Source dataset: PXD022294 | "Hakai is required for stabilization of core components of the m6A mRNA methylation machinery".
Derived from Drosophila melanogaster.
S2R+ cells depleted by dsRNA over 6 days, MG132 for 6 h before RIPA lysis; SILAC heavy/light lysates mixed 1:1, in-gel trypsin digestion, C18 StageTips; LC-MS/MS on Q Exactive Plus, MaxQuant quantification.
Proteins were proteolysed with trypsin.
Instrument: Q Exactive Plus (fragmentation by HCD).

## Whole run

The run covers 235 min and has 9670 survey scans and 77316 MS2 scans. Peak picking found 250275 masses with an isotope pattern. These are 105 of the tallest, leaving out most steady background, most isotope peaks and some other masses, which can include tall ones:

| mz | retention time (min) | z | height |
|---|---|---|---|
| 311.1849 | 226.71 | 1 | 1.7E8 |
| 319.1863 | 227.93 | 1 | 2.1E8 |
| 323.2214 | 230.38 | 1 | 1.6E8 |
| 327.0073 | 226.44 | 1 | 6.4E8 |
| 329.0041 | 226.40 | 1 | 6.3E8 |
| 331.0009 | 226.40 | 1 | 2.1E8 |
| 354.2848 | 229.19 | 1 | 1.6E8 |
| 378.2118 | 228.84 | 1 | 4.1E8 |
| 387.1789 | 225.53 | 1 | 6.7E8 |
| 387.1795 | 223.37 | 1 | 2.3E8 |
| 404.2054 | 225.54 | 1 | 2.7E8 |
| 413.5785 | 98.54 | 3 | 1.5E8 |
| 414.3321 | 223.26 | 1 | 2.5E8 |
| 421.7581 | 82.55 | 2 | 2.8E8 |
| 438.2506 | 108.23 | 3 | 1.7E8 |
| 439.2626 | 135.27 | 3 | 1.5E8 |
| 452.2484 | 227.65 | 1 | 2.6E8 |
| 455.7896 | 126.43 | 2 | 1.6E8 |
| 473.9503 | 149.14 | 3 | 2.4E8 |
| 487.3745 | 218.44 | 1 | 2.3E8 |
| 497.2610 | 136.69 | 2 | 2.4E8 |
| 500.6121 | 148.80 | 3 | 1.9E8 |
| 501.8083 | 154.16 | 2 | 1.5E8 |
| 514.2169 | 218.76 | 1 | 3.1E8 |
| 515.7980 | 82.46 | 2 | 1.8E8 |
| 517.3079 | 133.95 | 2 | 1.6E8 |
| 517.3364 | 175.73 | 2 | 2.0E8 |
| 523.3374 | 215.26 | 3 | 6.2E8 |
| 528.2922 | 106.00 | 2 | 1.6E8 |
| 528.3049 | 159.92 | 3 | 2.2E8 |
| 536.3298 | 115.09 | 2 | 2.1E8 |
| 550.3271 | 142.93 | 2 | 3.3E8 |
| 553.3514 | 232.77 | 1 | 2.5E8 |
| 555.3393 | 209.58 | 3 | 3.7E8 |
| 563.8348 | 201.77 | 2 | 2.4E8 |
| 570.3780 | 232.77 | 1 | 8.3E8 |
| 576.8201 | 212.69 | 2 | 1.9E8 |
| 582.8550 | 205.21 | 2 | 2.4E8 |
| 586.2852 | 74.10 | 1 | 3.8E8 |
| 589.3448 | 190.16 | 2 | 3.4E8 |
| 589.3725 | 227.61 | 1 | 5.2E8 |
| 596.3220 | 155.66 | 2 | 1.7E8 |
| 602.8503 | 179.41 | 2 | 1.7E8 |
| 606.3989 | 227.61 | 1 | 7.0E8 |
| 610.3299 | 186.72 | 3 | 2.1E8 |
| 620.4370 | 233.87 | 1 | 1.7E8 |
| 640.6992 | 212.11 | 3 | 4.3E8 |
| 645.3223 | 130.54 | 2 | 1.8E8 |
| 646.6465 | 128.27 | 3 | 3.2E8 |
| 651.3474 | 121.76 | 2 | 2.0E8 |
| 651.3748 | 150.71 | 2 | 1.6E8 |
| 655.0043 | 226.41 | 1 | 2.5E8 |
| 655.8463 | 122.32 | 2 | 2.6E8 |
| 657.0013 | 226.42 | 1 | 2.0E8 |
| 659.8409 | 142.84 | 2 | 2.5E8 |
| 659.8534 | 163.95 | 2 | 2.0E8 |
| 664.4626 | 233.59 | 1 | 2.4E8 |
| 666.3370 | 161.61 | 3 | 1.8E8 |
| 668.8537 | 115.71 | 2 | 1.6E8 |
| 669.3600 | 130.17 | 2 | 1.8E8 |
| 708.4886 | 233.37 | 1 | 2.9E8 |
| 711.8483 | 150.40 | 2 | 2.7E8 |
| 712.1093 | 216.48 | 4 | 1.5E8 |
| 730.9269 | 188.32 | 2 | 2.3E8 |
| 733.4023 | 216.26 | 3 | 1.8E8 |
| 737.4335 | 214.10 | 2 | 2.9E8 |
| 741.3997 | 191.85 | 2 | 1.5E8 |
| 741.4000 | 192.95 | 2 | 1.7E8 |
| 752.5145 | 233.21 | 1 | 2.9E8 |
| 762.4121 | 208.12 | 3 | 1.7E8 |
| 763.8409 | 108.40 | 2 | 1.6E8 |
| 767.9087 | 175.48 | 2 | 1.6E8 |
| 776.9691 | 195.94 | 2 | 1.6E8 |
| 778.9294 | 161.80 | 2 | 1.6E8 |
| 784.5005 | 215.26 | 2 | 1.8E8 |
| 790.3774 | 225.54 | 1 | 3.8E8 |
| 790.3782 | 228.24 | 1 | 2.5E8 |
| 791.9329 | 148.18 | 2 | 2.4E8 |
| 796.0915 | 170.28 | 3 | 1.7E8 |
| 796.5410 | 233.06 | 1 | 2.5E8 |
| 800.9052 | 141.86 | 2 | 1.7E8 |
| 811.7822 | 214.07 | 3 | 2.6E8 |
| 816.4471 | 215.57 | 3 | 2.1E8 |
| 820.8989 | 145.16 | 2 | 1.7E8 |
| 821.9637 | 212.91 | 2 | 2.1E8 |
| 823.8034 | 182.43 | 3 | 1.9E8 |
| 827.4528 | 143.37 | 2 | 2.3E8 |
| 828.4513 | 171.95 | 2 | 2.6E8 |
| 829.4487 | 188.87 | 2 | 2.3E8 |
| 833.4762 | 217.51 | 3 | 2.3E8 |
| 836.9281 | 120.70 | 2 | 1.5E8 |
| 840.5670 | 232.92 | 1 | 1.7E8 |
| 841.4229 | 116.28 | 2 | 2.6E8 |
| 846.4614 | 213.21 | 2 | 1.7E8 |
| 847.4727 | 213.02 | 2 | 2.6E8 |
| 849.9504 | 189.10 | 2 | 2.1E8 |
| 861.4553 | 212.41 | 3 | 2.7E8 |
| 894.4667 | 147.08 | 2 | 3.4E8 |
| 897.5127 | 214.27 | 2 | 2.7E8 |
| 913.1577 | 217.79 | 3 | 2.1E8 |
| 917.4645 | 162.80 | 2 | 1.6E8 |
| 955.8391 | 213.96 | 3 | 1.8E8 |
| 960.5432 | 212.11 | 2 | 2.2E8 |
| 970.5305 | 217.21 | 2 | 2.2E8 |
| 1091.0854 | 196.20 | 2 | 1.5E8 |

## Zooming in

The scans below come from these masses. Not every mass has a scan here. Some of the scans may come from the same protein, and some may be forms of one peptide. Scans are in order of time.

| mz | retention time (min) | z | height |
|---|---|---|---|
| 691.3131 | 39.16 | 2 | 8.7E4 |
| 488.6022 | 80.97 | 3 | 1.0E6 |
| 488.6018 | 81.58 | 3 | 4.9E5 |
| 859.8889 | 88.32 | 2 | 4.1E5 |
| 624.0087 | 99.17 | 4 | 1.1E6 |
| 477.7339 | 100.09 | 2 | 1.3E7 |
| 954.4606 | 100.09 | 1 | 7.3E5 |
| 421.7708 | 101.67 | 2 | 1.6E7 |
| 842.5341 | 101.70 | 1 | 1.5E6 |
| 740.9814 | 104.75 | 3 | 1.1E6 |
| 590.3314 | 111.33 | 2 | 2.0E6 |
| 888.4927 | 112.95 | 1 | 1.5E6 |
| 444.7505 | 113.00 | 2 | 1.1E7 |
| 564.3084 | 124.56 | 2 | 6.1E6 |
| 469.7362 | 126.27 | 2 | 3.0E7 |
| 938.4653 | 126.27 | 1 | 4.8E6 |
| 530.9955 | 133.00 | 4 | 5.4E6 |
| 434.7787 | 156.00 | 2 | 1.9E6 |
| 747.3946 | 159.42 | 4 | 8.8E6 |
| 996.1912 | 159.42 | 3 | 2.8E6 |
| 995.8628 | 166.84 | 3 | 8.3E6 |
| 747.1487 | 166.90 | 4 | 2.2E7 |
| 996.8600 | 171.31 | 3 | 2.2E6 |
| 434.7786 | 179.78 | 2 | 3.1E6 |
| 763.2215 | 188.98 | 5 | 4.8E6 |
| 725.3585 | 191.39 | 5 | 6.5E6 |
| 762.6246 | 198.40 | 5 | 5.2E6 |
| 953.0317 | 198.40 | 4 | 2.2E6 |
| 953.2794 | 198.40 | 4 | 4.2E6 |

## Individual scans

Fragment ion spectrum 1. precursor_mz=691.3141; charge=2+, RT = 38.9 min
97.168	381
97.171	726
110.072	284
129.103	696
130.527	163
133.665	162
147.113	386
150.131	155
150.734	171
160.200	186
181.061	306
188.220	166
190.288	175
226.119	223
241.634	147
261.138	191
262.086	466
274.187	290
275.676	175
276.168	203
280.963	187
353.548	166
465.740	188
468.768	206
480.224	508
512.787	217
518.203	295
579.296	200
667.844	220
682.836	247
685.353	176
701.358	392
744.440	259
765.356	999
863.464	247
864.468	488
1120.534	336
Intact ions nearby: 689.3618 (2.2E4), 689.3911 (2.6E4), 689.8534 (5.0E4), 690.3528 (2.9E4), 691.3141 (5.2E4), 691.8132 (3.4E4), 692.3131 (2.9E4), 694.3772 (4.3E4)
Peptide candidates:
- NM[Oxidation]QQVGEVGM[Oxidation]TR	99%
Protein: Furin-like protease 1, isoforms 1/1-X/2 (Fur1, P26016)
Peak annotations:
| m/z | ion |
|---|---|
| 276.168 | y2 |
| 480.224 | y4 |
| 579.296 | y5 |
| 765.356 | y7 |
| 1120.534 | y10 |
| 262.086 | b2 |
| 518.203 | b4 |
| 701.358 | y7-CH4SO |

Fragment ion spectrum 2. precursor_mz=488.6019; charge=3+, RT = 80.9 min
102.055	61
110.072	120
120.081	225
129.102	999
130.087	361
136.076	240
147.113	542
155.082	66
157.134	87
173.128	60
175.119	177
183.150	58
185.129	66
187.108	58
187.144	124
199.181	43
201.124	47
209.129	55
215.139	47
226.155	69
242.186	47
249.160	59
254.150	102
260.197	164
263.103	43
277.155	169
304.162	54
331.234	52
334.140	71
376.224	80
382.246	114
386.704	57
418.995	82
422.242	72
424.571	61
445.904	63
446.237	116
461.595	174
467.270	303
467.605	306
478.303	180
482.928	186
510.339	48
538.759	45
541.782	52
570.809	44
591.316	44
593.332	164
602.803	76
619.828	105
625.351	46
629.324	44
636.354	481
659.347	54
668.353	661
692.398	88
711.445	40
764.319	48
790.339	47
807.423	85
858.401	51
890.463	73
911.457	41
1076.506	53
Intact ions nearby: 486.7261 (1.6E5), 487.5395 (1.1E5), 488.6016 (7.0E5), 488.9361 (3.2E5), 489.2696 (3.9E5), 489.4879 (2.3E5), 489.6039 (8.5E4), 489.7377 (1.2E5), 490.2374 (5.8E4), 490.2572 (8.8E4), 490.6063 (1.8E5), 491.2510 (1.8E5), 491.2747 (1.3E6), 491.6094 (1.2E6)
Peptide candidates:
- KPGVKM[Oxidation]DVDFAIK	99%
Protein: Glucosidase II subunit alpha (GCS2alpha, Q7KMM4)
Peak annotations:
| m/z | ion |
|---|---|
| 147.113 | y1 |
| 260.197 | y2 |
| 331.234 | y3 |
| 478.303 | y4 |
| 593.332 | y5 |
| 692.398 | y6 |
| 807.423 | y7 |
| 541.782 | y9++ |
| 591.316 | y10++ |
| 619.828 | y11++ |
| 668.353 | y12++ |
| 445.904 | y12+++ |
| 226.155 | b2 |
| 382.246 | b4 |
| 510.339 | b5 |
| 386.704 | b7++ |
| 602.803 | b11++ |
| 659.347 | b12++ |
| 129.102 | y1-H2O |
| 130.087 | y1-NH3 |
| 242.186 | y2-H2O |
| 890.463 | y8-CH4SO |
| 636.354 | y12-CH4SO++ |
| 209.129 | b2-NH3 |
| 467.270 | precursor-CH4SO+++ |
| 482.928 | precursor-NH3+++ |
| 155.082 | int(PG) |
| 157.134 | int(AI-CO) |
| 185.129 | int(AI) |
| 254.150 | int(PGV) |
| 263.103 | int(DF) |
| 334.140 | int(DFA) |
| 120.081 | Imm-F |
| 467.605 | precursor-CH4SO+++ M+1 |

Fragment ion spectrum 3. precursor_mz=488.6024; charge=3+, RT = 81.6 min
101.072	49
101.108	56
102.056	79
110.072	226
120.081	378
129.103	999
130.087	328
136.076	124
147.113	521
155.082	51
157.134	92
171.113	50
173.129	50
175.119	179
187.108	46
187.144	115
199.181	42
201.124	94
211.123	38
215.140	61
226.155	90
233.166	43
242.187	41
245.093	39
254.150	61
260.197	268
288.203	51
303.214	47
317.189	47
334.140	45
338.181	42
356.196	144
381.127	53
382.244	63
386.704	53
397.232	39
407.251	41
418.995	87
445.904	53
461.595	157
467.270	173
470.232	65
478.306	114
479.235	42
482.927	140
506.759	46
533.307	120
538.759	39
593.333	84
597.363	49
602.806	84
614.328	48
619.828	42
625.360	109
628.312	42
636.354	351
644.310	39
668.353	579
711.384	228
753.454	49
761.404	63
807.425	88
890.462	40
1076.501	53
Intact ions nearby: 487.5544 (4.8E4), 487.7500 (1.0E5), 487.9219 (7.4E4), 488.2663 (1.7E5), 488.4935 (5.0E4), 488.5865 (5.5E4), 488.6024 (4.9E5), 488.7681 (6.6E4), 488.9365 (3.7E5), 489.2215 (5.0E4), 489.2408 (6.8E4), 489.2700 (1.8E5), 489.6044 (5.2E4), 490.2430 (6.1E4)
Same precursor as scan 2. The peaks in common include scan 2's y1, y2, y4, y5, y7, y11++, y12++ and y12+++.
Peptide candidates:
- KPGVKM[Oxidation]DVDFAIK	99%
Protein: Glucosidase II subunit alpha (GCS2alpha, Q7KMM4)
Peak annotations:
| m/z | ion |
|---|---|
| 147.113 | y1 |
| 260.197 | y2 |
| 478.306 | y4 |
| 593.333 | y5 |
| 807.425 | y7 |
| 619.828 | y11++ |
| 668.353 | y12++ |
| 445.904 | y12+++ |
| 226.155 | b2 |
| 382.244 | b4 |
| 386.704 | b7++ |
| 602.806 | b11++ |
| 129.103 | y1-H2O |
| 130.087 | y1-NH3 |
| 242.187 | y2-H2O |
| 890.462 | y8-CH4SO |
| 636.354 | y12-CH4SO++ |
| 101.108 | a1 |
| 467.270 | precursor-CH4SO+++ |
| 482.927 | precursor-NH3+++ |
| 254.150 | int(PGV) |
| 334.140 | int(DFA) |
| 644.310 | int(PGVKM[Oxidation]D) |
| 120.081 | Imm-F |

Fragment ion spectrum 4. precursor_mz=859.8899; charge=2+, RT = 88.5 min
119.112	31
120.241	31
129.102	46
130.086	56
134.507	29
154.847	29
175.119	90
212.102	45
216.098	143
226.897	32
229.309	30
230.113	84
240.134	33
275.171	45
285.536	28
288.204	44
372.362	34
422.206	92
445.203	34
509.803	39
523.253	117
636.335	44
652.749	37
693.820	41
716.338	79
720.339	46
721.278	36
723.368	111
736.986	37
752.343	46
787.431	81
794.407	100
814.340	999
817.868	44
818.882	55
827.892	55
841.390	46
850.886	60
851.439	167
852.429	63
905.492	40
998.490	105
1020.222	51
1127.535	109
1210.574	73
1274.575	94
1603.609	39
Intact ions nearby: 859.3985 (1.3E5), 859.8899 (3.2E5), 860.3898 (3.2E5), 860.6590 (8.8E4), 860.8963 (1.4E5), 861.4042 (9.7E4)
Peptide candidates:
- TNTQM[Oxidation]EFGASITM[Oxidation]QK	99%
Protein: Sugar baby, isoform F (Sugb, Q7KUF9)
Peak annotations:
| m/z | ion |
|---|---|
| 275.171 | y2 |
| 422.206 | y3 |
| 523.253 | y4 |
| 636.335 | y5 |
| 723.368 | y6 |
| 794.407 | y7 |
| 998.490 | y9 |
| 1127.535 | y10 |
| 1274.575 | y11 |
| 752.343 | y13++ |
| 216.098 | b2 |
| 445.203 | b4 |
| 721.278 | b6 |
| 129.102 | y1-H2O |
| 130.086 | y1-NH3 |
| 787.431 | y8-CH4SO |
| 1210.574 | y11-CH4SO |
| 720.339 | y13-CH4SO++ |
| 827.892 | precursor-CH4SO++ |
| 850.886 | precursor-H2O++ |

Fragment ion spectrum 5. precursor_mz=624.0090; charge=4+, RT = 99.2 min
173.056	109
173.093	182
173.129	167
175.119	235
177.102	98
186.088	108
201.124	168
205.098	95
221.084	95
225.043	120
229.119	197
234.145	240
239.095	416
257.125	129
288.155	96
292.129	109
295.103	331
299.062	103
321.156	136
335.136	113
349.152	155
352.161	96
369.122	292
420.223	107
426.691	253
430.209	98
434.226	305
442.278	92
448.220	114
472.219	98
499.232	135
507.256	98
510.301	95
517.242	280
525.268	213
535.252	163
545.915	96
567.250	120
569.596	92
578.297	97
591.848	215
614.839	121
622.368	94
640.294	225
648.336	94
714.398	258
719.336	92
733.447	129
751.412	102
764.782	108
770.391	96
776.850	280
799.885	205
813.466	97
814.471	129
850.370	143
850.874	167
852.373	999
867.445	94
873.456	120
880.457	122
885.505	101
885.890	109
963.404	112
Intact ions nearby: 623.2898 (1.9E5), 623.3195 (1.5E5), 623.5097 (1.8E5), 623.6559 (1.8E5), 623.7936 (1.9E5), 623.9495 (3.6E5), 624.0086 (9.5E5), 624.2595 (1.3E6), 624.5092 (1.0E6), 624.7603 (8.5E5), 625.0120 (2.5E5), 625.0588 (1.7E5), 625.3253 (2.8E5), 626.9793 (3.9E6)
Peptide candidates: no confident match

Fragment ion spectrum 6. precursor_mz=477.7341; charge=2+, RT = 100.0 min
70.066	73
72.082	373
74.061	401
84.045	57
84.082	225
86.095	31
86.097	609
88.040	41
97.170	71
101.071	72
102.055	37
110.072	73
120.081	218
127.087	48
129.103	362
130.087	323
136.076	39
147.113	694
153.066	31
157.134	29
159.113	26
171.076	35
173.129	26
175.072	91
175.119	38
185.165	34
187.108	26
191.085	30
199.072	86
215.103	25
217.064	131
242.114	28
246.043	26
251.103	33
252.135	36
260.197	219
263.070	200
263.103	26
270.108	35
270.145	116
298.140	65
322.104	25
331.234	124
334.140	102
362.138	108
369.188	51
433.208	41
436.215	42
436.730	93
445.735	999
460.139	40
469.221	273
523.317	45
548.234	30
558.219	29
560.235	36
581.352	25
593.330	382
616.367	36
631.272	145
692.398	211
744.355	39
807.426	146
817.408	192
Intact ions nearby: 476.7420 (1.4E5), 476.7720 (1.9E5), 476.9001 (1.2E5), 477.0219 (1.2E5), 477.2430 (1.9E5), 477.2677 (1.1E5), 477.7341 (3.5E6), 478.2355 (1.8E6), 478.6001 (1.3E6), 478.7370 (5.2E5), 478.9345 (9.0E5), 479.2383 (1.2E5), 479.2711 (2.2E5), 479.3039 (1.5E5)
Against scan 2, this peptide measures about 509.33 Da lighter. Recurring here: scan 2's y1, y2, y3, y5, y6 and y7.
Peptide candidates:
- M[Oxidation]DVDFAIK	99%
Protein: Glucosidase II subunit alpha (GCS2alpha, Q7KMM4)
Peak annotations:
| m/z | ion |
|---|---|
| 147.113 | y1 |
| 260.197 | y2 |
| 331.234 | y3 |
| 593.330 | y5 |
| 692.398 | y6 |
| 807.426 | y7 |
| 263.070 | b2 |
| 362.138 | b3 |
| 129.103 | y1-H2O |
| 130.087 | y1-NH3 |
| 199.072 | b2-CH4SO |
| 298.140 | b3-CH4SO |
| 560.235 | b5-CH4SO |
| 631.272 | b6-CH4SO |
| 744.355 | b7-CH4SO |
| 334.140 | a3 |
| 445.735 | precursor-CH4SO++ |
| 469.221 | precursor-NH3++ |
| 187.108 | int(DV-CO) |
| 215.103 | int(DV) |
| 263.103 | int(DF) |
| 433.208 | int(VDFA) |
| 72.082 | Imm-V |
| 84.082 | Imm-K-NH3 |
| 86.097 | Imm-L/I |
| 88.040 | Imm-D |
| 120.081 | Imm-F |

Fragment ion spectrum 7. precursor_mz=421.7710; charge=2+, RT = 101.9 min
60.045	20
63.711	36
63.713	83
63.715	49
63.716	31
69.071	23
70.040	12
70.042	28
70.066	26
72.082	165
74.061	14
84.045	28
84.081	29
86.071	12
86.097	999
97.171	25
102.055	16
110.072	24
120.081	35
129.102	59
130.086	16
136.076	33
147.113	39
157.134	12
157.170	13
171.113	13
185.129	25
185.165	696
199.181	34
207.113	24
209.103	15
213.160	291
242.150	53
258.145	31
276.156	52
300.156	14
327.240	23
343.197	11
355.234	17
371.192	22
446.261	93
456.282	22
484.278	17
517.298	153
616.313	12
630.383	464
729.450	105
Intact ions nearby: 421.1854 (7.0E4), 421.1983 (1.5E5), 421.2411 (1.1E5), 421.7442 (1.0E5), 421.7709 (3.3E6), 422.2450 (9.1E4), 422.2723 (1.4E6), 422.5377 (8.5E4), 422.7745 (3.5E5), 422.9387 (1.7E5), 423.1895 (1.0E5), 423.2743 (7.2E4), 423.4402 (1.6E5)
Peptide candidates:
- IVIAGLEK	99%
Protein: Glucosidase II subunit alpha (GCS2alpha, Q7KMM4)
Peak annotations:
| m/z | ion |
|---|---|
| 147.113 | y1 |
| 276.156 | y2 |
| 446.261 | y4 |
| 517.298 | y5 |
| 630.383 | y6 |
| 729.450 | y7 |
| 213.160 | b2 |
| 129.102 | y1-H2O |
| 130.086 | y1-NH3 |
| 258.145 | y2-H2O |
| 185.165 | a2 |
| 157.134 | int(IA-CO) |
| 171.113 | int(GL) |
| 185.129 | int(IA) |
| 242.150 | int(IAG) |
| 300.156 | int(GLE) |
| 355.234 | int(IAGL) |
| 371.192 | int(AGLE) |
| 72.082 | Imm-V |
| 84.045 | Imm-E-H2O |
| 84.081 | Imm-K-NH3 |
| 86.097 | Imm-L/I |
| 102.055 | Imm-E |

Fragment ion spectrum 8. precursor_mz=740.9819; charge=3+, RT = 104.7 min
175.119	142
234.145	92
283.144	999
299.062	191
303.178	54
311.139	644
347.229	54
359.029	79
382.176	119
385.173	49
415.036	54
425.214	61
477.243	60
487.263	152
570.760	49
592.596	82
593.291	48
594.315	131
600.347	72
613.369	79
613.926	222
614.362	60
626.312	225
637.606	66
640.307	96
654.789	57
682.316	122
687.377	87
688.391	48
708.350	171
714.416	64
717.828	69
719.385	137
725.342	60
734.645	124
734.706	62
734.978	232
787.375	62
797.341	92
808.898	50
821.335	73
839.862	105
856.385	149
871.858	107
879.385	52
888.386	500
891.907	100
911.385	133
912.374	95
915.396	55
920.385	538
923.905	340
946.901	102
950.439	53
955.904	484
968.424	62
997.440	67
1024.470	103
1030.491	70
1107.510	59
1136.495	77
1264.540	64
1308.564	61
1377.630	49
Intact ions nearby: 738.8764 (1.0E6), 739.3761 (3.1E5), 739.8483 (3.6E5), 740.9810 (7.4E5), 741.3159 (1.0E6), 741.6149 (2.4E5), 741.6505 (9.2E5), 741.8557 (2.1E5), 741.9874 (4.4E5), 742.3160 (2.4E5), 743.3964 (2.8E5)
Peptide candidates:
- YFAPTDAM[Oxidation]HM[Oxidation]LNDQEYSR	99%
Protein: Sugar baby, isoform F (Sugb, Q7KUF9)
Peak annotations:
| m/z | ion |
|---|---|
| 175.119 | y1 |
| 425.214 | y3 |
| 682.316 | y5 |
| 797.341 | y6 |
| 911.385 | y7 |
| 1024.470 | y8 |
| 1308.564 | y10 |
| 654.789 | y10++ |
| 821.335 | y13++ |
| 871.858 | y14++ |
| 920.385 | y15++ |
| 613.926 | y15+++ |
| 955.904 | y16++ |
| 637.606 | y16+++ |
| 311.139 | b2 |
| 382.176 | b3 |
| 1107.510 | y9-CH4SO |
| 839.862 | y14-CH4SO++ |
| 888.386 | y15-CH4SO++ |
| 923.905 | y16-CH4SO++ |
| 946.901 | y16-H2O++ |
| 283.144 | a2 |
| 734.978 | precursor-H2O+++ |
| 385.173 | int(APTD) |

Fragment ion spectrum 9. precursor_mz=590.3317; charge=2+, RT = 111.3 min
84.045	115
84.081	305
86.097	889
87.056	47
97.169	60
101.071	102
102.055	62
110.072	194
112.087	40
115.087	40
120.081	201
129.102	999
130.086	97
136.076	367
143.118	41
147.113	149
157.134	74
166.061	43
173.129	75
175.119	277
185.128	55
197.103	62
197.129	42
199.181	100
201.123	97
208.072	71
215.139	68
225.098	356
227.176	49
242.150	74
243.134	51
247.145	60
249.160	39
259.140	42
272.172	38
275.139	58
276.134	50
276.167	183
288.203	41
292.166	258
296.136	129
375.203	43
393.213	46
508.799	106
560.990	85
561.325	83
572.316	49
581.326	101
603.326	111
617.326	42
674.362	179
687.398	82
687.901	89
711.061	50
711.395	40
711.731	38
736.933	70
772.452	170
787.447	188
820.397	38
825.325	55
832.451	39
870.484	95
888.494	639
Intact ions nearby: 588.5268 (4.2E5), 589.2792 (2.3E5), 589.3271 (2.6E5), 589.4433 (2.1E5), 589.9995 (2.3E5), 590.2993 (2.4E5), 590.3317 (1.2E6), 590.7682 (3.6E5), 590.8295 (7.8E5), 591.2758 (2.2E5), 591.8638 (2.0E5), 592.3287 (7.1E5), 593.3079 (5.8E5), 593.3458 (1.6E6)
Peptide candidates:
- YKTLAWIER	99%
Protein: Glucosidase II subunit alpha (GCS2alpha, Q7KMM4)
Peak annotations:
| m/z | ion |
|---|---|
| 175.119 | y1 |
| 603.326 | y4 |
| 674.362 | y5 |
| 787.447 | y6 |
| 888.494 | y7 |
| 508.799 | y8++ |
| 292.166 | b2 |
| 393.213 | b3 |
| 870.484 | y7-H2O |
| 275.139 | b2-NH3 |
| 375.203 | b3-H2O |
| 581.326 | precursor-H2O++ |
| 84.045 | Imm-E-H2O |
| 84.081 | Imm-K-NH3 |
| 86.097 | Imm-L/I |
| 102.055 | Imm-E |
| 112.087 | Imm-R-NH3 |
| 136.076 | Imm-Y |

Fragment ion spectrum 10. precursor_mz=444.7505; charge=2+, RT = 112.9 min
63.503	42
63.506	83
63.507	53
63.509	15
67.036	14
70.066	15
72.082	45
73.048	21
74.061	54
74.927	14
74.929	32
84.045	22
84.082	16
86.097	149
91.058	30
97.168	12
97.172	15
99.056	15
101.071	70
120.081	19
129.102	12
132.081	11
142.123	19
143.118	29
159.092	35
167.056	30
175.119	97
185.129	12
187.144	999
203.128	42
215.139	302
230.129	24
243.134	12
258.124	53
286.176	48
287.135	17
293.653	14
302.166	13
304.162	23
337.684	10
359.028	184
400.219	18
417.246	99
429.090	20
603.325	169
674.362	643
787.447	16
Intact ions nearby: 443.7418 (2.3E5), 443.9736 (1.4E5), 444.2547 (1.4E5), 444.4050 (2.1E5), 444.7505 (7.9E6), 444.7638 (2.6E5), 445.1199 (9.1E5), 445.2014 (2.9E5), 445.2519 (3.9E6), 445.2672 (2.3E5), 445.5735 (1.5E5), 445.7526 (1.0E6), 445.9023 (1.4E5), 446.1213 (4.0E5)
Relative to scan 9, this peptide measures about 291.16 Da lighter. Shared peaks include that scan's y1, y4, y5 and y6.
Peptide candidates:
- TLAWIER	99%
Protein: Glucosidase II subunit alpha (GCS2alpha, Q7KMM4)
Peak annotations:
| m/z | ion |
|---|---|
| 175.119 | y1 |
| 304.162 | y2 |
| 417.246 | y3 |
| 603.325 | y4 |
| 302.166 | y4++ |
| 674.362 | y5 |
| 337.684 | y5++ |
| 787.447 | y6 |
| 215.139 | b2 |
| 286.176 | b3 |
| 287.135 | y2-NH3 |
| 400.219 | y3-NH3 |
| 293.653 | y4-NH3++ |
| 74.061 | a1 |
| 187.144 | a2 |
| 185.129 | int(LA) |
| 230.129 | int(AW-CO) |
| 243.134 | int(IE) |
| 258.124 | int(AW) |
| 84.045 | Imm-E-H2O |
| 86.097 | Imm-L/I |
| 159.092 | Imm-W |

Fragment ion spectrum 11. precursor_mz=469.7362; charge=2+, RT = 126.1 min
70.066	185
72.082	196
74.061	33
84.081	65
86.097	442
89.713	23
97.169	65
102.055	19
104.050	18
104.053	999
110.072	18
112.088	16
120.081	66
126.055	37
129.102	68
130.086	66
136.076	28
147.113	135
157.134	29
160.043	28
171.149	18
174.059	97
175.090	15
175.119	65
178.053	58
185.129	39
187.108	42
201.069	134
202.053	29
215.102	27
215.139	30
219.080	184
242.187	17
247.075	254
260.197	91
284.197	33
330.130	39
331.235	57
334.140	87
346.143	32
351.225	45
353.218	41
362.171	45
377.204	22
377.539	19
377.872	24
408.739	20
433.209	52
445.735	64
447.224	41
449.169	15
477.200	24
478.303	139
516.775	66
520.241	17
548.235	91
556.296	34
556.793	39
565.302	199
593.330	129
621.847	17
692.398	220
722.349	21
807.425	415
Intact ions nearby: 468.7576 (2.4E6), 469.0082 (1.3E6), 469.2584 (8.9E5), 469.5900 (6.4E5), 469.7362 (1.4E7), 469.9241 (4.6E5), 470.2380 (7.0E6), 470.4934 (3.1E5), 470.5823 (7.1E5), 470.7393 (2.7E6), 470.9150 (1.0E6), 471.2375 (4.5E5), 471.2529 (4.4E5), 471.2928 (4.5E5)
Relative to scan 6, the neutral mass is about 16.00 Da lighter. The peaks in common include that scan's y1, y2, y3, y5, y6 and y7. Shifted by that mass: scan 6's b2 to 247.075, b3 to 346.143.
Peptide candidates:
- MDVDFAIK	99%
Protein: Glucosidase II subunit alpha (GCS2alpha, Q7KMM4)
Peak annotations:
| m/z | ion |
|---|---|
| 147.113 | y1 |
| 260.197 | y2 |
| 331.235 | y3 |
| 478.303 | y4 |
| 593.330 | y5 |
| 692.398 | y6 |
| 807.425 | y7 |
| 247.075 | b2 |
| 346.143 | b3 |
| 129.102 | y1-H2O |
| 130.086 | y1-NH3 |
| 242.187 | y2-H2O |
| 219.080 | a2 |
| 157.134 | int(AI-CO) |
| 185.129 | int(AI) |
| 187.108 | int(DV-CO) |
| 215.102 | int(DV) |
| 330.130 | int(DVD) |
| 334.140 | int(DFA) |
| 362.171 | int(VDF) |
| 433.209 | int(VDFA) |
| 447.224 | int(DFAI) |
| 477.200 | int(DVDF) |
| 72.082 | Imm-V |
| 84.081 | Imm-K-NH3 |
| 86.097 | Imm-L/I |
| 104.053 | Imm-M |
| 120.081 | Imm-F |

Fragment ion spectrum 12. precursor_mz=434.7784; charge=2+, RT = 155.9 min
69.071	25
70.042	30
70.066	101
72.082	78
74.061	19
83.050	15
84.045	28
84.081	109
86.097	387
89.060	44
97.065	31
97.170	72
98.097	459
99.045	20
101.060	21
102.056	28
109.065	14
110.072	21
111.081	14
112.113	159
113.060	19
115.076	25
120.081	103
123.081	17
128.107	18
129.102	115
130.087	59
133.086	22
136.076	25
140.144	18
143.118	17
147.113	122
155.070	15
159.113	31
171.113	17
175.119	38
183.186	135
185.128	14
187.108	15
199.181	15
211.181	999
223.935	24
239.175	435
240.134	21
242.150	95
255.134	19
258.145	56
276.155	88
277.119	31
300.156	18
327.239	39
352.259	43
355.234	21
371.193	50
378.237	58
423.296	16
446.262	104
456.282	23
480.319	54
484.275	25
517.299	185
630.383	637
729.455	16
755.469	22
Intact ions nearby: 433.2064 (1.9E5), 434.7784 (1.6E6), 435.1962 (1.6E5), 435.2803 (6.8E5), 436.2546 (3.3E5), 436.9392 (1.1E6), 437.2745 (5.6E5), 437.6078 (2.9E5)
Compared with scan 7, the neutral mass is about 26.01 Da heavier. Recurring here: that scan's y1, y2, y4, y5, y6 and y7. Moved by the same mass: that scan's b2 to 239.175.
Peptide candidates:
- [Delta:H(2)C(2)]-IVIAGLEK	80%
Protein: Glucosidase II subunit alpha (GCS2alpha, Q7KMM4), if the peptide is right
Peak annotations:
| m/z | ion |
|---|---|
| 147.113 | y1 |
| 276.155 | y2 |
| 446.262 | y4 |
| 517.299 | y5 |
| 630.383 | y6 |
| 729.455 | y7 |
| 239.175 | b2 |
| 352.259 | b3 |
| 423.296 | b4 |
| 480.319 | b5 |
| 129.102 | y1-H2O |
| 130.087 | y1-NH3 |
| 258.145 | y2-H2O |
| 112.113 | a1 |
| 211.181 | a2 |
| 143.118 | int(GL-CO) |
| 171.113 | int(GL) |
| 185.128 | int(IA) |
| 242.150 | int(IAG) |
| 300.156 | int(GLE) |
| 355.234 | int(IAGL) |
| 371.193 | int(AGLE) |
| 72.082 | Imm-V |
| 84.045 | Imm-E-H2O |
| 84.081 | Imm-K-NH3 |
| 86.097 | Imm-L/I |
| 102.056 | Imm-E |

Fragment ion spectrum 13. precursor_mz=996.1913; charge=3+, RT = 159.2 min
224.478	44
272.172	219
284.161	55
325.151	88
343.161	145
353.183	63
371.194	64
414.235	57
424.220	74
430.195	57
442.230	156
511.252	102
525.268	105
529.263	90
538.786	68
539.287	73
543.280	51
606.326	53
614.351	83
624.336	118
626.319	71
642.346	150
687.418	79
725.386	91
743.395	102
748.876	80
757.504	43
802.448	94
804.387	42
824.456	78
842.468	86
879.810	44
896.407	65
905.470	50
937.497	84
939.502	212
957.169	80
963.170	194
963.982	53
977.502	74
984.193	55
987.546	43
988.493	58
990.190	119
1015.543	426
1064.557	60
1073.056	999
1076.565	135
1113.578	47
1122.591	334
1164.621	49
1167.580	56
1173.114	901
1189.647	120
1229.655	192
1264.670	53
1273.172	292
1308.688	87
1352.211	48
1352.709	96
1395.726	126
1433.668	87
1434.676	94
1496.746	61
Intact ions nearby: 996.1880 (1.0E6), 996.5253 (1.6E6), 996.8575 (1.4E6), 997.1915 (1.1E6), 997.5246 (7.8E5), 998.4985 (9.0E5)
Peptide candidates:
- VPSSASITVN[Deamidated]GVSQQLEVLHHDNTVVVR	98%
Protein: Glucosidase II subunit alpha (GCS2alpha, Q7KMM4)
Peak annotations:
| m/z | ion |
|---|---|
| 687.418 | y6 |
| 802.448 | y7 |
| 939.502 | y8 |
| 1076.565 | y9 |
| 538.786 | y9++ |
| 1189.647 | y10 |
| 937.497 | y16++ |
| 1015.543 | y18++ |
| 1073.056 | y19++ |
| 1122.591 | y20++ |
| 1173.114 | y21++ |
| 1229.655 | y22++ |
| 1273.172 | y23++ |
| 1308.688 | y24++ |
| 1352.211 | y25++ |
| 1395.726 | y26++ |
| 963.170 | y27+++ |
| 284.161 | b3 |
| 371.194 | b4 |
| 442.230 | b5 |
| 529.263 | b6 |
| 642.346 | b7 |
| 743.395 | b8 |
| 842.468 | b9 |
| 1113.578 | b12 |
| 1264.670 | y23-NH3++ |
| 353.183 | b4-H2O |
| 424.220 | b5-H2O |
| 511.252 | b6-H2O |
| 624.336 | b7-H2O |
| 725.386 | b8-H2O |
| 824.456 | b9-H2O |
| 414.235 | a5 |
| 614.351 | a7 |
| 990.190 | precursor-H2O+++ |
| 343.161 | int(PSSA) |
| 430.195 | int(DNTV) |
| 543.280 | int(PSSASI) |
| 539.287 | y9++ M+1 |
| 1352.709 | y25++ M+1 |

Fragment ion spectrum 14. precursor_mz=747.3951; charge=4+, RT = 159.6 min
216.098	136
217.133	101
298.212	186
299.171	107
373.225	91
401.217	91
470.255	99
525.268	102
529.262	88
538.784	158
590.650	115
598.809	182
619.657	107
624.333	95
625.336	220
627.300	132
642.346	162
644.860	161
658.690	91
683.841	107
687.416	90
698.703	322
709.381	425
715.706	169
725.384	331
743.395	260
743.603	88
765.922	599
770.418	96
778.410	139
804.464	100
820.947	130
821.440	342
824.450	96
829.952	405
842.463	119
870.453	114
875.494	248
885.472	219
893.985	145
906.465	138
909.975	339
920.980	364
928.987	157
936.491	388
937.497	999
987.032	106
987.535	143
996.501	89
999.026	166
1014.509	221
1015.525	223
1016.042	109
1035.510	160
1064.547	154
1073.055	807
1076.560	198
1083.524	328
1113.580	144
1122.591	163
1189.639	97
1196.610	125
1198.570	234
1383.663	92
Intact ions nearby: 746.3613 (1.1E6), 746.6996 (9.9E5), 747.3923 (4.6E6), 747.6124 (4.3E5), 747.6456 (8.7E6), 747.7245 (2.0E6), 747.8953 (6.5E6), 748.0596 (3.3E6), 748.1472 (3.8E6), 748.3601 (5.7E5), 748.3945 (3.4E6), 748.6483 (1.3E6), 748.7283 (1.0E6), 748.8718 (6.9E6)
Same neutral mass as scan 13, in a different charge state and at about the same time. The peaks in common include scan 13's b12, y6, y9, y9++, y10, y16++, y19++ and y20++.
Peptide candidates:
- VPSSASITVN[Deamidated]GVSQQLEVLHHDNTVVVR	90%
Protein: Glucosidase II subunit alpha (GCS2alpha, Q7KMM4)
Peak annotations:
| m/z | ion |
|---|---|
| 687.416 | y6 |
| 470.255 | y8++ |
| 1076.560 | y9 |
| 538.784 | y9++ |
| 1189.639 | y10 |
| 644.860 | y11++ |
| 709.381 | y12++ |
| 765.922 | y13++ |
| 829.952 | y14++ |
| 893.985 | y15++ |
| 937.497 | y16++ |
| 625.336 | y16+++ |
| 987.032 | y17++ |
| 1073.055 | y19++ |
| 715.706 | y19+++ |
| 1122.591 | y20++ |
| 529.262 | b6 |
| 642.346 | b7 |
| 743.395 | b8 |
| 842.463 | b9 |
| 1014.509 | b11 |
| 1113.580 | b12 |
| 820.947 | y14-H2O++ |
| 821.440 | y14-NH3++ |
| 885.472 | y15-NH3++ |
| 928.987 | y16-NH3++ |
| 1064.547 | y19-NH3++ |
| 624.333 | b7-H2O |
| 725.384 | b8-H2O |
| 824.450 | b9-H2O |
| 996.501 | b11-H2O |
| 216.098 | int(SQ) |
| 298.212 | int(VVV) |
| 987.535 | y17++ M+1 |

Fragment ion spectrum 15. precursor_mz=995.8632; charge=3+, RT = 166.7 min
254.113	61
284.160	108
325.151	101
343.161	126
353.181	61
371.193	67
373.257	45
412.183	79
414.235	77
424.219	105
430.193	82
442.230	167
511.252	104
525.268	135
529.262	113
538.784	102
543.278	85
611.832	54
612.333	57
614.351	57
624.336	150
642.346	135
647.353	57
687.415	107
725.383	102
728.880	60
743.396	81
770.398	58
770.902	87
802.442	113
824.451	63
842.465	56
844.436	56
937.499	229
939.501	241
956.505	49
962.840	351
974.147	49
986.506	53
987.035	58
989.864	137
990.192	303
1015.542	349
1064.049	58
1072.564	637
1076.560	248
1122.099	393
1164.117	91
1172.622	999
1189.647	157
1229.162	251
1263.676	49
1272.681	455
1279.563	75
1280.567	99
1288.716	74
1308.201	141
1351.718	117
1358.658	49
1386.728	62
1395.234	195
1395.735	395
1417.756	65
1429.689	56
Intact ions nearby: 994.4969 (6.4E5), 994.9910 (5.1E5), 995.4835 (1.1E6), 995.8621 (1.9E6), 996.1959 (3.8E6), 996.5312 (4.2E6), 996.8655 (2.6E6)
Against scan 14, the neutral mass is about 0.98 Da lighter. Recurring here: scan 14's b8, b9, y6, y9, y9++, y10, y16++ and y17++. Moved by the same mass, divided by the ion's charge: that scan's y19++ to 1072.564, y20++ to 1122.099.
Peptide candidates:
- VPSSASITVNGVSQQLEVLHHDNTVVVR	99%
Protein: Glucosidase II subunit alpha (GCS2alpha, Q7KMM4)
Peak annotations:
| m/z | ion |
|---|---|
| 373.257 | y3 |
| 687.415 | y6 |
| 802.442 | y7 |
| 939.501 | y8 |
| 1076.560 | y9 |
| 538.784 | y9++ |
| 1189.647 | y10 |
| 1288.716 | y11 |
| 1417.756 | y12 |
| 937.499 | y16++ |
| 987.035 | y17++ |
| 1015.542 | y18++ |
| 1072.564 | y19++ |
| 1122.099 | y20++ |
| 1172.622 | y21++ |
| 1229.162 | y22++ |
| 1272.681 | y23++ |
| 1308.201 | y24++ |
| 1351.718 | y25++ |
| 1395.234 | y26++ |
| 962.840 | y27+++ |
| 284.160 | b3 |
| 371.193 | b4 |
| 442.230 | b5 |
| 529.262 | b6 |
| 642.346 | b7 |
| 743.396 | b8 |
| 842.465 | b9 |
| 956.505 | b10 |
| 1064.049 | y19-NH3++ |
| 1164.117 | y21-NH3++ |
| 1263.676 | y23-H2O++ |
| 1386.728 | y26-NH3++ |
| 353.181 | b4-H2O |
| 424.219 | b5-H2O |
| 511.252 | b6-H2O |
| 624.336 | b7-H2O |
| 725.383 | b8-H2O |
| 824.451 | b9-H2O |
| 414.235 | a5 |
| 614.351 | a7 |
| 989.864 | precursor-H2O+++ |
| 990.192 | precursor-NH3+++ |
| 343.161 | int(PSSA) |
| 430.193 | int(DNTV) |
| 543.278 | int(PSSASI) |
| 1395.735 | y26++ M+1 |

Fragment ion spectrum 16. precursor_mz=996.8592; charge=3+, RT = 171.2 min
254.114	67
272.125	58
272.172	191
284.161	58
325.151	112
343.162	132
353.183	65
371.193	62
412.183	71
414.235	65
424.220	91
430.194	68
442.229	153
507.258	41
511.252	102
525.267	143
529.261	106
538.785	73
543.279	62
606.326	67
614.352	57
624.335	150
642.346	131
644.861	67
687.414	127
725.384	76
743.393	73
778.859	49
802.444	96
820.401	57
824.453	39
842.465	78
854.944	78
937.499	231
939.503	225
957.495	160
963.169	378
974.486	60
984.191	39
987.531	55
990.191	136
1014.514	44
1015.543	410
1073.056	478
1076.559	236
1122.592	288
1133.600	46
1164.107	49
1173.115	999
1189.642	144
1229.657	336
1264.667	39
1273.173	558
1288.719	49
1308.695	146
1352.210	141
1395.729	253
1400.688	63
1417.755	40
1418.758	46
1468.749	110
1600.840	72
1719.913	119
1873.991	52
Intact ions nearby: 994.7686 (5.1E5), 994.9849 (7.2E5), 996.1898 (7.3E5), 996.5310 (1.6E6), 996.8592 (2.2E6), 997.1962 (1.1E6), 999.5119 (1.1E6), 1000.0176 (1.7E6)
Peptide candidates:
- VPSSASITVN[Deamidated]GVSQQLEVLHHDNTVVVR at M+2	90%
Protein: Glucosidase II subunit alpha (GCS2alpha, Q7KMM4)
Peak annotations:
| m/z | ion |
|---|---|
| 687.414 | y6 |
| 802.444 | y7 |
| 939.503 | y8 |
| 1076.559 | y9 |
| 538.785 | y9++ |
| 1189.642 | y10 |
| 1288.719 | y11 |
| 644.861 | y11++ |
| 1417.755 | y12 |
| 1873.991 | y16 |
| 937.499 | y16++ |
| 1015.543 | y18++ |
| 1073.056 | y19++ |
| 1122.592 | y20++ |
| 1173.115 | y21++ |
| 1229.657 | y22++ |
| 1273.173 | y23++ |
| 1308.695 | y24++ |
| 1352.210 | y25++ |
| 1395.729 | y26++ |
| 963.169 | y27+++ |
| 284.161 | b3 |
| 371.193 | b4 |
| 442.229 | b5 |
| 529.261 | b6 |
| 642.346 | b7 |
| 743.393 | b8 |
| 842.465 | b9 |
| 957.495 | b10 |
| 1014.514 | b11 |
| 1164.107 | y21-H2O++ |
| 1264.667 | y23-NH3++ |
| 353.183 | b4-H2O |
| 424.220 | b5-H2O |
| 511.252 | b6-H2O |
| 624.335 | b7-H2O |
| 725.384 | b8-H2O |
| 824.453 | b9-H2O |
| 414.235 | a5 |
| 614.352 | a7 |
| 990.191 | precursor-H2O+++ |
| 254.114 | int(PSS-H2O) |
| 272.125 | int(PSS) |
| 343.162 | int(PSSA) |
| 430.194 | int(DNTV) |
| 543.279 | int(PSSASI) |
| 1418.758 | y12 M+1 |

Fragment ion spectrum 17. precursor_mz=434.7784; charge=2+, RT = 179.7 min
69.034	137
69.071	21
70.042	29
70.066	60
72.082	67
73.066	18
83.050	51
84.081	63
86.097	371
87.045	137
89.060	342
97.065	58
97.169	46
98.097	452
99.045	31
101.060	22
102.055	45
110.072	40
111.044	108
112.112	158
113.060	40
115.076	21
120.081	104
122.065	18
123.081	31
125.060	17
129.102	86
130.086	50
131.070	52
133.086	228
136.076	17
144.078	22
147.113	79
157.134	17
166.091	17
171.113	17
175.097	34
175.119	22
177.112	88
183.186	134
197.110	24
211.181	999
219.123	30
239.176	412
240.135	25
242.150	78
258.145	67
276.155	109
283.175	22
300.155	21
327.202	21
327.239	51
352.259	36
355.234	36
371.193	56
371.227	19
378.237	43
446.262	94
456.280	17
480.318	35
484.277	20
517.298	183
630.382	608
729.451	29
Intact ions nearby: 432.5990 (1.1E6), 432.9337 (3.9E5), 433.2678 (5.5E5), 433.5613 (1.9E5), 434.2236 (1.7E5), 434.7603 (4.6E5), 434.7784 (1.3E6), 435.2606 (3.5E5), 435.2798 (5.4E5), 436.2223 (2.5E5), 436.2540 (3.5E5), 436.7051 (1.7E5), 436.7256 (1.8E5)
Relative to scan 7, the neutral mass is about 26.01 Da heavier. Recurring here: that scan's y1, y2, y4, y5, y6 and y7. Moved by the same mass: that scan's b2 to 239.176.
Peptide candidates:
- [Delta:H(2)C(2)]-IVIAGLEK	85%
Protein: Glucosidase II subunit alpha (GCS2alpha, Q7KMM4)
Peak annotations:
| m/z | ion |
|---|---|
| 147.113 | y1 |
| 276.155 | y2 |
| 446.262 | y4 |
| 517.298 | y5 |
| 630.382 | y6 |
| 729.451 | y7 |
| 239.176 | b2 |
| 352.259 | b3 |
| 480.318 | b5 |
| 129.102 | y1-H2O |
| 130.086 | y1-NH3 |
| 258.145 | y2-H2O |
| 371.227 | y3-H2O |
| 112.112 | a1 |
| 211.181 | a2 |
| 171.113 | int(GL) |
| 242.150 | int(IAG) |
| 300.155 | int(GLE) |
| 355.234 | int(IAGL) |
| 371.193 | int(AGLE) |
| 72.082 | Imm-V |
| 84.081 | Imm-K-NH3 |
| 86.097 | Imm-L/I |
| 102.055 | Imm-E |

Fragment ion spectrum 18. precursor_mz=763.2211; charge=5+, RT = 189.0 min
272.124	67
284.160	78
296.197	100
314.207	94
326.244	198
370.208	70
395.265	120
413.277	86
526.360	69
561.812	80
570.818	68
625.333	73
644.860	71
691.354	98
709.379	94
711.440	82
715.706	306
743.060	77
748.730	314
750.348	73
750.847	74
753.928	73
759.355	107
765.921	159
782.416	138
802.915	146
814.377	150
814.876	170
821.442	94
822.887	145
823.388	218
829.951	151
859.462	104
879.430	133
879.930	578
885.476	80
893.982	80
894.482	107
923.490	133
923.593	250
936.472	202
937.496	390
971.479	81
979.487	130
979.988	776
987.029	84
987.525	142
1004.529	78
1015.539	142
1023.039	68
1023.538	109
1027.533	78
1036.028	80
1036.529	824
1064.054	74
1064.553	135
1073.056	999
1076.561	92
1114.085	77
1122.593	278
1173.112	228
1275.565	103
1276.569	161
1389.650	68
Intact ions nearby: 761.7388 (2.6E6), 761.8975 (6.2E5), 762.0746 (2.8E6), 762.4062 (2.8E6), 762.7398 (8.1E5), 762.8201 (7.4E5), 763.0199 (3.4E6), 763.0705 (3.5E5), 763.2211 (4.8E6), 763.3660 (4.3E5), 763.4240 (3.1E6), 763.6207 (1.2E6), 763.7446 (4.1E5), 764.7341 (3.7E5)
Peptide candidates:
- IVIAGLEKVPSSASITVN[Deamidated]GVSQQLEVLHHDNTVVVR at M+2	90%
Protein: Glucosidase II subunit alpha (GCS2alpha, Q7KMM4)
Peak annotations:
| m/z | ion |
|---|---|
| 1076.561 | y9 |
| 644.860 | y11++ |
| 709.379 | y12++ |
| 765.921 | y13++ |
| 829.951 | y14++ |
| 893.982 | y15++ |
| 937.496 | y16++ |
| 625.333 | y16+++ |
| 987.029 | y17++ |
| 1015.539 | y18++ |
| 1073.056 | y19++ |
| 715.706 | y19+++ |
| 1122.593 | y20++ |
| 748.730 | y20+++ |
| 1173.112 | y21++ |
| 782.416 | y21+++ |
| 326.244 | b3 |
| 923.593 | b9 |
| 821.442 | y14-NH3++ |
| 885.476 | y15-NH3++ |
| 1064.054 | y19-H2O++ |
| 1114.085 | y20-NH3++ |
| 272.124 | int(PSS) |
| 284.160 | int(VPS) |
| 296.197 | int(ITV-H2O) |
| 314.207 | int(ITV) |
| 370.208 | int(QQL) |
| 894.482 | y15++ M+1 |
| 987.525 | y17++ M+1 |
| 1064.553 | y19-H2O++ M+1 |

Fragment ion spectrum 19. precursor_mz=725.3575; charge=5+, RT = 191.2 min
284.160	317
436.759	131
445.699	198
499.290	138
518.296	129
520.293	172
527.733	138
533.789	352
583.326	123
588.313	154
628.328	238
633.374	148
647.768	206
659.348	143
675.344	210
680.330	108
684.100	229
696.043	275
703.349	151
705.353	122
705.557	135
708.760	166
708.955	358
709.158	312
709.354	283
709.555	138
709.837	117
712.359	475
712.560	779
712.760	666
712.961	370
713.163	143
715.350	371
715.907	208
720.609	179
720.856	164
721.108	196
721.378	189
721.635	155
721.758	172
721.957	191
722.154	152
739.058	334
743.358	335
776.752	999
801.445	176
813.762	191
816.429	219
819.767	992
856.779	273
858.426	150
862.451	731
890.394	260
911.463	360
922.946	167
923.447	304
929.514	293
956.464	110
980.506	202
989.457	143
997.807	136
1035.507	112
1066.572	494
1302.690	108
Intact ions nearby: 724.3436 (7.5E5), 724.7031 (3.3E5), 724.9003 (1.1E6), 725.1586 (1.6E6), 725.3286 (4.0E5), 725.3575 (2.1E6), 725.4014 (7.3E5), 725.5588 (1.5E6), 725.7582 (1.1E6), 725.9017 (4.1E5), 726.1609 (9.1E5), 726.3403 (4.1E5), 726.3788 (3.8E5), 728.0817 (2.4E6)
Peptide candidates: no confident match

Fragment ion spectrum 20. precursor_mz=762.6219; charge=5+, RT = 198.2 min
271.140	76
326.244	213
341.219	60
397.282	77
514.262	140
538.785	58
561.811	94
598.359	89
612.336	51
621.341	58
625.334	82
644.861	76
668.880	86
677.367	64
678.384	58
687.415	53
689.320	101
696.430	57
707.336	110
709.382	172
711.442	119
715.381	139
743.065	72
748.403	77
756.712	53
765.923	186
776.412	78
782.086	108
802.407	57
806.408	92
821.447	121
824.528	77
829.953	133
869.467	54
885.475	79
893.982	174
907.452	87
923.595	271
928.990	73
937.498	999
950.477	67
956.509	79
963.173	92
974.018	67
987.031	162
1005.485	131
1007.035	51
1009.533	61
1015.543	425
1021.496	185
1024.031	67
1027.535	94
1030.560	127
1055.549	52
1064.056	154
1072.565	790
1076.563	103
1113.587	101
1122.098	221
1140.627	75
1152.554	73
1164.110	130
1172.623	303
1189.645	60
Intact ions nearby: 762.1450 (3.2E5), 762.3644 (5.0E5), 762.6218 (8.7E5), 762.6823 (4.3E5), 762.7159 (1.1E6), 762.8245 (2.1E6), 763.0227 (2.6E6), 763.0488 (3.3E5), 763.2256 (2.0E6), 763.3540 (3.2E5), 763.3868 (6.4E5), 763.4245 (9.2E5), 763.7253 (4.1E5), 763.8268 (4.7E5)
Against scan 15, the neutral mass is about 823.51 Da heavier. Recurring here: scan 15's y9++, y10, y16++, y17++, y18++, y19++, y20++ and y21++.
Peptide candidates:
- IVIAGLEKVPSSASITVNGVSQQLEVLHHDNTVVVR	99%
Protein: Glucosidase II subunit alpha (GCS2alpha, Q7KMM4)
Peak annotations:
| m/z | ion |
|---|---|
| 687.415 | y6 |
| 1076.563 | y9 |
| 538.785 | y9++ |
| 1189.645 | y10 |
| 644.861 | y11++ |
| 709.382 | y12++ |
| 765.923 | y13++ |
| 829.953 | y14++ |
| 893.982 | y15++ |
| 937.498 | y16++ |
| 625.334 | y16+++ |
| 987.031 | y17++ |
| 1015.543 | y18++ |
| 677.367 | y18+++ |
| 1072.565 | y19++ |
| 715.381 | y19+++ |
| 1122.098 | y20++ |
| 748.403 | y20+++ |
| 1172.623 | y21++ |
| 782.086 | y21+++ |
| 326.244 | b3 |
| 397.282 | b4 |
| 696.430 | b7 |
| 824.528 | b8 |
| 923.595 | b9 |
| 821.447 | y14-NH3++ |
| 885.475 | y15-NH3++ |
| 928.990 | y16-NH3++ |
| 1007.035 | y18-NH3++ |
| 1064.056 | y19-NH3++ |
| 1113.587 | y20-NH3++ |
| 1164.110 | y21-NH3++ |
| 271.140 | int(VNG) |
| 341.219 | int(VIAG) |

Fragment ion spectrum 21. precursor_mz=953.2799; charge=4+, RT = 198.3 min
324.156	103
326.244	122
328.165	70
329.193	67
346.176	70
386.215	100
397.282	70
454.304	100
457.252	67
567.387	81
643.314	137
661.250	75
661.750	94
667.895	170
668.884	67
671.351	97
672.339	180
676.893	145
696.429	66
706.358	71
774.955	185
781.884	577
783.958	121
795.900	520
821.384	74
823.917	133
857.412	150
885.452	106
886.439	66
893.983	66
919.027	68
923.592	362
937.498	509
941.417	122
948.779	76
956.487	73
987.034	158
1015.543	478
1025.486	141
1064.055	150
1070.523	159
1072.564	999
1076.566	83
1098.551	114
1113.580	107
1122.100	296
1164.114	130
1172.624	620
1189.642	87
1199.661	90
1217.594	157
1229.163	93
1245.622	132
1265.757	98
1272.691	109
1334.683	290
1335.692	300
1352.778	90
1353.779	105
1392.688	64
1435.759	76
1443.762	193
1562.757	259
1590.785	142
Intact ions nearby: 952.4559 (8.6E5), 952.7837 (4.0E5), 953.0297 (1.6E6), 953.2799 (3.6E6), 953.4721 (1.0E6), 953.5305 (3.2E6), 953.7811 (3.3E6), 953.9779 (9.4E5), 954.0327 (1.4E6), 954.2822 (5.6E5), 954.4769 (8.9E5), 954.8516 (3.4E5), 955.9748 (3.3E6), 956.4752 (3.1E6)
Peptide candidates:
- IVIAGLEKVPSSASITVNGVSQQLEVLHHDNTVVVR at M+1	99%
Protein: Glucosidase II subunit alpha (GCS2alpha, Q7KMM4)
Peak annotations:
| m/z | ion |
|---|---|
| 1076.566 | y9 |
| 1189.642 | y10 |
| 893.983 | y15++ |
| 937.498 | y16++ |
| 987.034 | y17++ |
| 1015.543 | y18++ |
| 1072.564 | y19++ |
| 1122.100 | y20++ |
| 1172.624 | y21++ |
| 1229.163 | y22++ |
| 1272.691 | y23++ |
| 1443.762 | y27++ |
| 1199.661 | y34+++ |
| 326.244 | b3 |
| 397.282 | b4 |
| 454.304 | b5 |
| 567.387 | b6 |
| 696.429 | b7 |
| 923.592 | b9 |
| 1265.757 | b13 |
| 1352.778 | b14 |
| 676.893 | b14++ |
| 783.958 | b16++ |
| 919.027 | b19++ |
| 1064.055 | y19-NH3++ |
| 1113.580 | y20-NH3++ |
| 1164.114 | y21-NH3++ |
| 667.895 | b14-H2O++ |
| 774.955 | b16-H2O++ |
| 948.779 | precursor-NH3++++ |
| 1353.779 | b14 M+1 |

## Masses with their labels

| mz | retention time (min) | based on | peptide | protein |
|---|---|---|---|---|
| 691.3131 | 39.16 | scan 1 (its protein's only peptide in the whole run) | NM[Oxidation]QQVGEVGM[Oxidation]TR | Fur1 (rests on one peptide) |
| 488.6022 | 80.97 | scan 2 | KPGVKM[Oxidation]DVDFAIK | GCS2alpha |
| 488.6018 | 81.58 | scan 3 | KPGVKM[Oxidation]DVDFAIK | GCS2alpha |
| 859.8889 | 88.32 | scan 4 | TNTQM[Oxidation]EFGASITM[Oxidation]QK | Sugb |
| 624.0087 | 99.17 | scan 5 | not assigned | - |
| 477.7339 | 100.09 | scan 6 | M[Oxidation]DVDFAIK | GCS2alpha |
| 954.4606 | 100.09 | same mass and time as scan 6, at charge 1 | M[Oxidation]DVDFAIK | GCS2alpha |
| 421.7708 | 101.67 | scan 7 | IVIAGLEK | GCS2alpha |
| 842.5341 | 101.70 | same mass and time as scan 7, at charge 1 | IVIAGLEK | GCS2alpha |
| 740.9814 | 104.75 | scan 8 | YFAPTDAM[Oxidation]HM[Oxidation]LNDQEYSR | Sugb |
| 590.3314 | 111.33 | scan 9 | YKTLAWIER | GCS2alpha |
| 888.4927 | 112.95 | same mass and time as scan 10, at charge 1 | TLAWIER | GCS2alpha |
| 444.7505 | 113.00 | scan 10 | TLAWIER | GCS2alpha |
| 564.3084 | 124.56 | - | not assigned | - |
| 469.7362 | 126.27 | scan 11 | MDVDFAIK | GCS2alpha |
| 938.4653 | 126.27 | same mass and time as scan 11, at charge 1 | MDVDFAIK | GCS2alpha |
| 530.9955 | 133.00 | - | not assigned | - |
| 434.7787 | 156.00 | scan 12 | [Delta:H(2)C(2)]-IVIAGLEK (uncertain) | GCS2alpha, if the peptide is right |
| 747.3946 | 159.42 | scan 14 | VPSSASITVN[Deamidated]GVSQQLEVLHHDNTVVVR | GCS2alpha |
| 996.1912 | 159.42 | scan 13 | VPSSASITVN[Deamidated]GVSQQLEVLHHDNTVVVR | GCS2alpha |
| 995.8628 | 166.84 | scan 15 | VPSSASITVNGVSQQLEVLHHDNTVVVR | GCS2alpha |
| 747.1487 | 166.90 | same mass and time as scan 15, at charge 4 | VPSSASITVNGVSQQLEVLHHDNTVVVR | GCS2alpha |
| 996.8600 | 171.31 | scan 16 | VPSSASITVN[Deamidated]GVSQQLEVLHHDNTVVVR at M+2 | GCS2alpha |
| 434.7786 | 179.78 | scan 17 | [Delta:H(2)C(2)]-IVIAGLEK | GCS2alpha |
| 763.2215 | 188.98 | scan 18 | IVIAGLEKVPSSASITVN[Deamidated]GVSQQLEVLHHDNTVVVR at M+2 | GCS2alpha |
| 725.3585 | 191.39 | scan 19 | not assigned | - |
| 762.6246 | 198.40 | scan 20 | IVIAGLEKVPSSASITVNGVSQQLEVLHHDNTVVVR | GCS2alpha |
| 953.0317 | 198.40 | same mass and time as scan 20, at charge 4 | IVIAGLEKVPSSASITVNGVSQQLEVLHHDNTVVVR | GCS2alpha |
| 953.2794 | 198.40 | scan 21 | IVIAGLEKVPSSASITVNGVSQQLEVLHHDNTVVVR at M+1 | GCS2alpha |

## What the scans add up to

- Scans 2, 3, 6, 7, 9, 10, 11, 13, 14, 15, 16, 17, 18, 20 and 21: 7 peptides of Glucosidase II subunit alpha (GCS2alpha, Q7KMM4). These scans cover residues 863-920 of its 924 residues. Scan 12 may belong here too.
- Scans 4 and 8: 2 peptides of Sugar baby, isoform F (Sugb, Q7KUF9). These scans cover residues 171-185 and 571-588 of its 590 residues.